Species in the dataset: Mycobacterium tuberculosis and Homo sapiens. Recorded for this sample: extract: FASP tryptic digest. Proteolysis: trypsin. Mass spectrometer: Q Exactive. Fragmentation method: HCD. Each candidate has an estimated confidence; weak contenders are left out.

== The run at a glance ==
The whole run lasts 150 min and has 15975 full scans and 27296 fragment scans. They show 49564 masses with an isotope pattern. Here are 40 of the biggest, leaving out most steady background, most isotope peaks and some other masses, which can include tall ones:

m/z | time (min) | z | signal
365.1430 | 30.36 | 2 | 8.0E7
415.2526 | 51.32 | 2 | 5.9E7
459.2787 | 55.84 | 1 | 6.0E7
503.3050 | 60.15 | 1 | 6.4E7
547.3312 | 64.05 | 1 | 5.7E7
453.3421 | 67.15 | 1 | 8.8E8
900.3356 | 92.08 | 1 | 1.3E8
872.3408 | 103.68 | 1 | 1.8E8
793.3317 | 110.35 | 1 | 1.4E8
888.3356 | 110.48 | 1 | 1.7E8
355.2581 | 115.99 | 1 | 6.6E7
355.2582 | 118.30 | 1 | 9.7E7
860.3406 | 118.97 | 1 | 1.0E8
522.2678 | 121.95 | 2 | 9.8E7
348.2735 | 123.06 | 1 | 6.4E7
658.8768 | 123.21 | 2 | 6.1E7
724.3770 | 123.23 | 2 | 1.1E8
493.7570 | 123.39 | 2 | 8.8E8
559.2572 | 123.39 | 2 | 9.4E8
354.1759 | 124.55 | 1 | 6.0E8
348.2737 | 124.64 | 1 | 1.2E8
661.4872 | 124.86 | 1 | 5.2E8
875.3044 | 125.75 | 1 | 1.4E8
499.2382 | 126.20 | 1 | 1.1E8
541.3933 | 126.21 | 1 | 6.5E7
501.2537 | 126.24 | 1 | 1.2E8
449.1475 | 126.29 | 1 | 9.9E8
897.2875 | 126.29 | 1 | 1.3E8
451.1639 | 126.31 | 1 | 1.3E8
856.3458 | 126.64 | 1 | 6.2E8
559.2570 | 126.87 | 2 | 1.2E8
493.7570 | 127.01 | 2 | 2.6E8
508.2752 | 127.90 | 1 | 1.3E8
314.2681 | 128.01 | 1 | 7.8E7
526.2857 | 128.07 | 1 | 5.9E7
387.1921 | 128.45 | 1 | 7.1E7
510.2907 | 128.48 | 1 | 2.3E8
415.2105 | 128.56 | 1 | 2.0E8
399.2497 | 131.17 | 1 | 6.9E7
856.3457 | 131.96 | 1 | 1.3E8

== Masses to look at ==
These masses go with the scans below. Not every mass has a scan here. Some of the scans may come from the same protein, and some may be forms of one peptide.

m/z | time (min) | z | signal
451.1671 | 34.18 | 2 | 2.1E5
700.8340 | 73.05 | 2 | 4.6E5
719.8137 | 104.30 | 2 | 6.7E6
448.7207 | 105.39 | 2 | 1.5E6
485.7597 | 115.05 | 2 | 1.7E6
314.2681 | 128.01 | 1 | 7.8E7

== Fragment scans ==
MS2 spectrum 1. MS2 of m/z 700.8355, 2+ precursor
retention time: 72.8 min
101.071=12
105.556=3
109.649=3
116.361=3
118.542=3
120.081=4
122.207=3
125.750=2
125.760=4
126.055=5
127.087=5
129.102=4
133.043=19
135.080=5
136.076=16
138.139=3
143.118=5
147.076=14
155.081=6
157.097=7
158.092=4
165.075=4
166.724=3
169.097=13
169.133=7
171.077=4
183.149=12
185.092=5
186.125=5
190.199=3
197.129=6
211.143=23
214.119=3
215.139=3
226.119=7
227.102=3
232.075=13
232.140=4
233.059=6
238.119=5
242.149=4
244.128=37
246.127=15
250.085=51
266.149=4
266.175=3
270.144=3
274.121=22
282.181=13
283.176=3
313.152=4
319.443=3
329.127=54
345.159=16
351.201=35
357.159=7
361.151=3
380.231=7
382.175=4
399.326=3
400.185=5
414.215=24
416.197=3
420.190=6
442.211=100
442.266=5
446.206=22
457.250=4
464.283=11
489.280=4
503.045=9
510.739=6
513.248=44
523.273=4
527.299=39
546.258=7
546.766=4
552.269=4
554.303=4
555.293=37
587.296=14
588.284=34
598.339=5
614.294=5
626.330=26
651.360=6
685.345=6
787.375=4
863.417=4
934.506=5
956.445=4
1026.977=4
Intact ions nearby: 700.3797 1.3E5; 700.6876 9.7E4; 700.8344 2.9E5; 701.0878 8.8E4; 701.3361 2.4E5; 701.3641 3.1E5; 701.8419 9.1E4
Identified fragments:
101.071 imm Q
133.043 imm C(cam)
232.075 y2-H2O
250.085 y2
361.151 b3
446.206 y4
513.248 b5-H2O
588.284 b6
614.294 y6
685.345 y7
787.375 b8
Proposed peptides:
1. LSC(cam)IGGQAPAPVC(cam)A	low

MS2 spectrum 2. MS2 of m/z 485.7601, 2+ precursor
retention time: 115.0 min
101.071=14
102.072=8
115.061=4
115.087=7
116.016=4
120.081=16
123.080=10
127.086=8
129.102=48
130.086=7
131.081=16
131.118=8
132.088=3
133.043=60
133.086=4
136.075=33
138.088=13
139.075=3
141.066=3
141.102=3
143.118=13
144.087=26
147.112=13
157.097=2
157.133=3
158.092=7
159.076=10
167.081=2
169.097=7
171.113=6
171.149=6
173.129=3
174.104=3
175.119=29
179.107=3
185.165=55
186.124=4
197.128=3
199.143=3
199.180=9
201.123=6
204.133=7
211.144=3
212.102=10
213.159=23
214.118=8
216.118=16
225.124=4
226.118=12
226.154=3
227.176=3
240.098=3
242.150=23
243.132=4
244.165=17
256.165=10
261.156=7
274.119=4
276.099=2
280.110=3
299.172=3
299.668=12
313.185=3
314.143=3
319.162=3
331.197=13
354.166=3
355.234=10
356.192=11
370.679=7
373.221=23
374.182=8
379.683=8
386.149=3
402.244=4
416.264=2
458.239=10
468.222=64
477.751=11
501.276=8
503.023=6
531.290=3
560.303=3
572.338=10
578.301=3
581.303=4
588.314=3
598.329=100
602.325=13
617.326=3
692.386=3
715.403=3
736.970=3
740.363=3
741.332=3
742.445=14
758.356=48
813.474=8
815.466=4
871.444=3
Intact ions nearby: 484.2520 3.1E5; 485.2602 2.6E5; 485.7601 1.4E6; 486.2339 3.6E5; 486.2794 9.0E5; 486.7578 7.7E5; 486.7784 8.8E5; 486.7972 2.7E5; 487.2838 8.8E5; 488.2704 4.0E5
Identified fragments:
101.071 imm Q
133.043 imm C(cam)
158.092 y1-NH3
175.119 y1
185.165 a2
213.159 b2
299.668 y5++
356.192 y3-NH3
370.679 y6-H2O++
373.221 y3
379.683 y6++
386.149 internal-C(cam)PQ
501.276 y4
581.303 y5-NH3
598.329 y5
741.332 y6-NH3
758.356 y6
871.444 y7
Proposed peptides:
1. VLC(cam)PQPTR	high

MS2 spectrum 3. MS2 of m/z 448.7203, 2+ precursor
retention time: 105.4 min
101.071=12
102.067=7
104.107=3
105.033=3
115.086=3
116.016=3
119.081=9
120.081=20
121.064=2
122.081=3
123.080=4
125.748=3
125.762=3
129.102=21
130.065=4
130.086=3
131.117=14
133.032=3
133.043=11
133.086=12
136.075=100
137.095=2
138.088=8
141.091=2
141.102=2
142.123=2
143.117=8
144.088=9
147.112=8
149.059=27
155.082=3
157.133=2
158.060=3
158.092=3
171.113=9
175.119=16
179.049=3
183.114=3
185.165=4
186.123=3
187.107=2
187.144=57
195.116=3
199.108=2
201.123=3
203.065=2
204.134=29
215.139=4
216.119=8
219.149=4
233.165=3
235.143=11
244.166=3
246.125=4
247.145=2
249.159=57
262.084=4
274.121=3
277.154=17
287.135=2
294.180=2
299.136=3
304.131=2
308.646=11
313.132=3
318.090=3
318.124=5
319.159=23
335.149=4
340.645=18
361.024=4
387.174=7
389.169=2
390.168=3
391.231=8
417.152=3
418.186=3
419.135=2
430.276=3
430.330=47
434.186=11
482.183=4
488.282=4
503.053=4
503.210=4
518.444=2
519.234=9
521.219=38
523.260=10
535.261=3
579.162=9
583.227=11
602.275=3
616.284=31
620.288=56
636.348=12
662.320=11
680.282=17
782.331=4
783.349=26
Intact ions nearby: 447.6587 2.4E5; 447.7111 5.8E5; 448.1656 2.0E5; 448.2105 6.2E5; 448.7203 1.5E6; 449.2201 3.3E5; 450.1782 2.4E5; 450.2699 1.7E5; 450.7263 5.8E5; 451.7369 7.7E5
Identified fragments:
129.102 y1-H2O
130.086 y1-NH3
136.075 imm Y
147.112 y1
186.123 y2-H2O
187.107 y2-NH3
204.134 y2
249.159 a2
277.154 b2
318.090 internal-SDD
319.159 y3
434.186 y4
503.210 y5-H2O
521.219 y5
602.275 y6-H2O
620.288 y6
783.349 y7
Proposed peptides:
1. IYVSDDGK	high

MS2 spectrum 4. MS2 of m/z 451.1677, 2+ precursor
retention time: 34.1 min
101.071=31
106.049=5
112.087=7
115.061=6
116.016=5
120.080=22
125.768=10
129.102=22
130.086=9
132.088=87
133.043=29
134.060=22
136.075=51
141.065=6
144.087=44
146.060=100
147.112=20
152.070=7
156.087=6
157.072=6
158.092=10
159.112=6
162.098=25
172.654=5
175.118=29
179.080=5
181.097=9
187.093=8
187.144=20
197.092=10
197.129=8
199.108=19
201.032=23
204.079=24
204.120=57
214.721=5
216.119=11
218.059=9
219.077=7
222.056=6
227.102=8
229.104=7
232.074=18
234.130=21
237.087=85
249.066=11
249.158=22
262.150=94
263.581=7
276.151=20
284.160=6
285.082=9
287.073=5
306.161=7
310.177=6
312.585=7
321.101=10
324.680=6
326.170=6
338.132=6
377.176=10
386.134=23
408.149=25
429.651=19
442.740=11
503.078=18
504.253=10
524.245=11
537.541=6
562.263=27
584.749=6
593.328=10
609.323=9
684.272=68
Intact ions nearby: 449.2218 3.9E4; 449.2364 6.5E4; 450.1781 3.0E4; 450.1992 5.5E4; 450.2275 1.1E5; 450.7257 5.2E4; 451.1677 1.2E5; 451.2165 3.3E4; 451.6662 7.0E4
Identified fragments:
112.087 imm R-NH3
120.080 imm F
133.043 imm C(cam)
158.092 y1-NH3
175.118 y1
218.059 b2
262.150 y2
377.176 y3
524.245 y4
684.272 y5
Proposed peptides:
1. GC(cam)C(cam)FDSR	high

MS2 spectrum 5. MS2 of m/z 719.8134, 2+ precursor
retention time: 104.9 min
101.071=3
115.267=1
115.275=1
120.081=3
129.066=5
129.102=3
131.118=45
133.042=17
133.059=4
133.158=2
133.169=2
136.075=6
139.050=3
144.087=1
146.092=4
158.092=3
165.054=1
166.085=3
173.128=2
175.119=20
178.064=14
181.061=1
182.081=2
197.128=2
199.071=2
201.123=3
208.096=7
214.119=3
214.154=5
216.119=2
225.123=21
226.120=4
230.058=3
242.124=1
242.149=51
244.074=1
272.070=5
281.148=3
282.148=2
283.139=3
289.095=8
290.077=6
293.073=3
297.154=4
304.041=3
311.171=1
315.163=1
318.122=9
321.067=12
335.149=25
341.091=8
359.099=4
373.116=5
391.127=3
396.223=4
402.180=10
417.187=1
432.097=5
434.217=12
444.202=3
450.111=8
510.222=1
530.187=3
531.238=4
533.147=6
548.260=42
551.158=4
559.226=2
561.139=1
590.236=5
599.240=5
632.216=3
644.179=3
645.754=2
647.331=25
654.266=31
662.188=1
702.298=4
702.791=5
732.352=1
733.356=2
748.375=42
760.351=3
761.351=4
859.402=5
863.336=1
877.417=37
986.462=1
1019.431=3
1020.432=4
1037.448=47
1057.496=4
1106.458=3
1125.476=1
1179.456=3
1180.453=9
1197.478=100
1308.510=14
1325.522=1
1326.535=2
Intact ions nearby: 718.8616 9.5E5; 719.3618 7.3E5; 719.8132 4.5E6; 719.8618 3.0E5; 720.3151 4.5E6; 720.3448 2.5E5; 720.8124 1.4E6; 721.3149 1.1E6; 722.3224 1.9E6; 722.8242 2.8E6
Identified fragments:
101.071 imm Q
133.042 imm C(cam)
158.092 y1-NH3
173.128 internal-TV-CO
175.119 y1
201.123 internal-TV
214.119 internal-VN
214.154 a2
225.123 b2-NH3
242.149 b2
272.070 internal-C(cam)E-H2O
289.095 internal-QC(cam)
290.077 internal-C(cam)E
293.073 internal-C(cam)C(cam)-CO
297.154 internal-TVN-H2O
315.163 internal-TVN
318.122 y2-NH3
321.067 internal-C(cam)C(cam)
335.149 y2
373.116 internal-C(cam)ET-H2O
391.127 internal-C(cam)ET
402.180 b3
417.187 y3-NH3
432.097 internal-C(cam)C(cam)E-H2O
434.217 y3
450.111 internal-C(cam)C(cam)E
510.222 y8-H2O++
531.238 y4-NH3
548.260 y4
551.158 internal-C(cam)C(cam)ET
590.236 y9-H2O++
599.240 y9++
647.331 y5
654.266 y10-H2O++
748.375 y6
859.402 y7-H2O
877.417 y7
1019.431 y8-H2O
1037.448 y8
1180.453 y9-NH3
1197.478 y9
1308.510 y10-NH3
Proposed peptides:
1. IQC(cam)C(cam)ETVNVC(cam)R	high

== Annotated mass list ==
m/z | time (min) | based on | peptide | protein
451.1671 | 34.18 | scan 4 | GC(cam)C(cam)FDSR | TFF3
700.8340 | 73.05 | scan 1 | LSC(cam)IGGQAPAPVC(cam)A (uncertain) | MUC5AC, if the peptide is right
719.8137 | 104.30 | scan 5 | IQC(cam)C(cam)ETVNVC(cam)R | MUC5AC
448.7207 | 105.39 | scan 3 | IYVSDDGK | AMY1A (or a close relative)
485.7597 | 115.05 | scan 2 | VLC(cam)PQPTR | RAC2
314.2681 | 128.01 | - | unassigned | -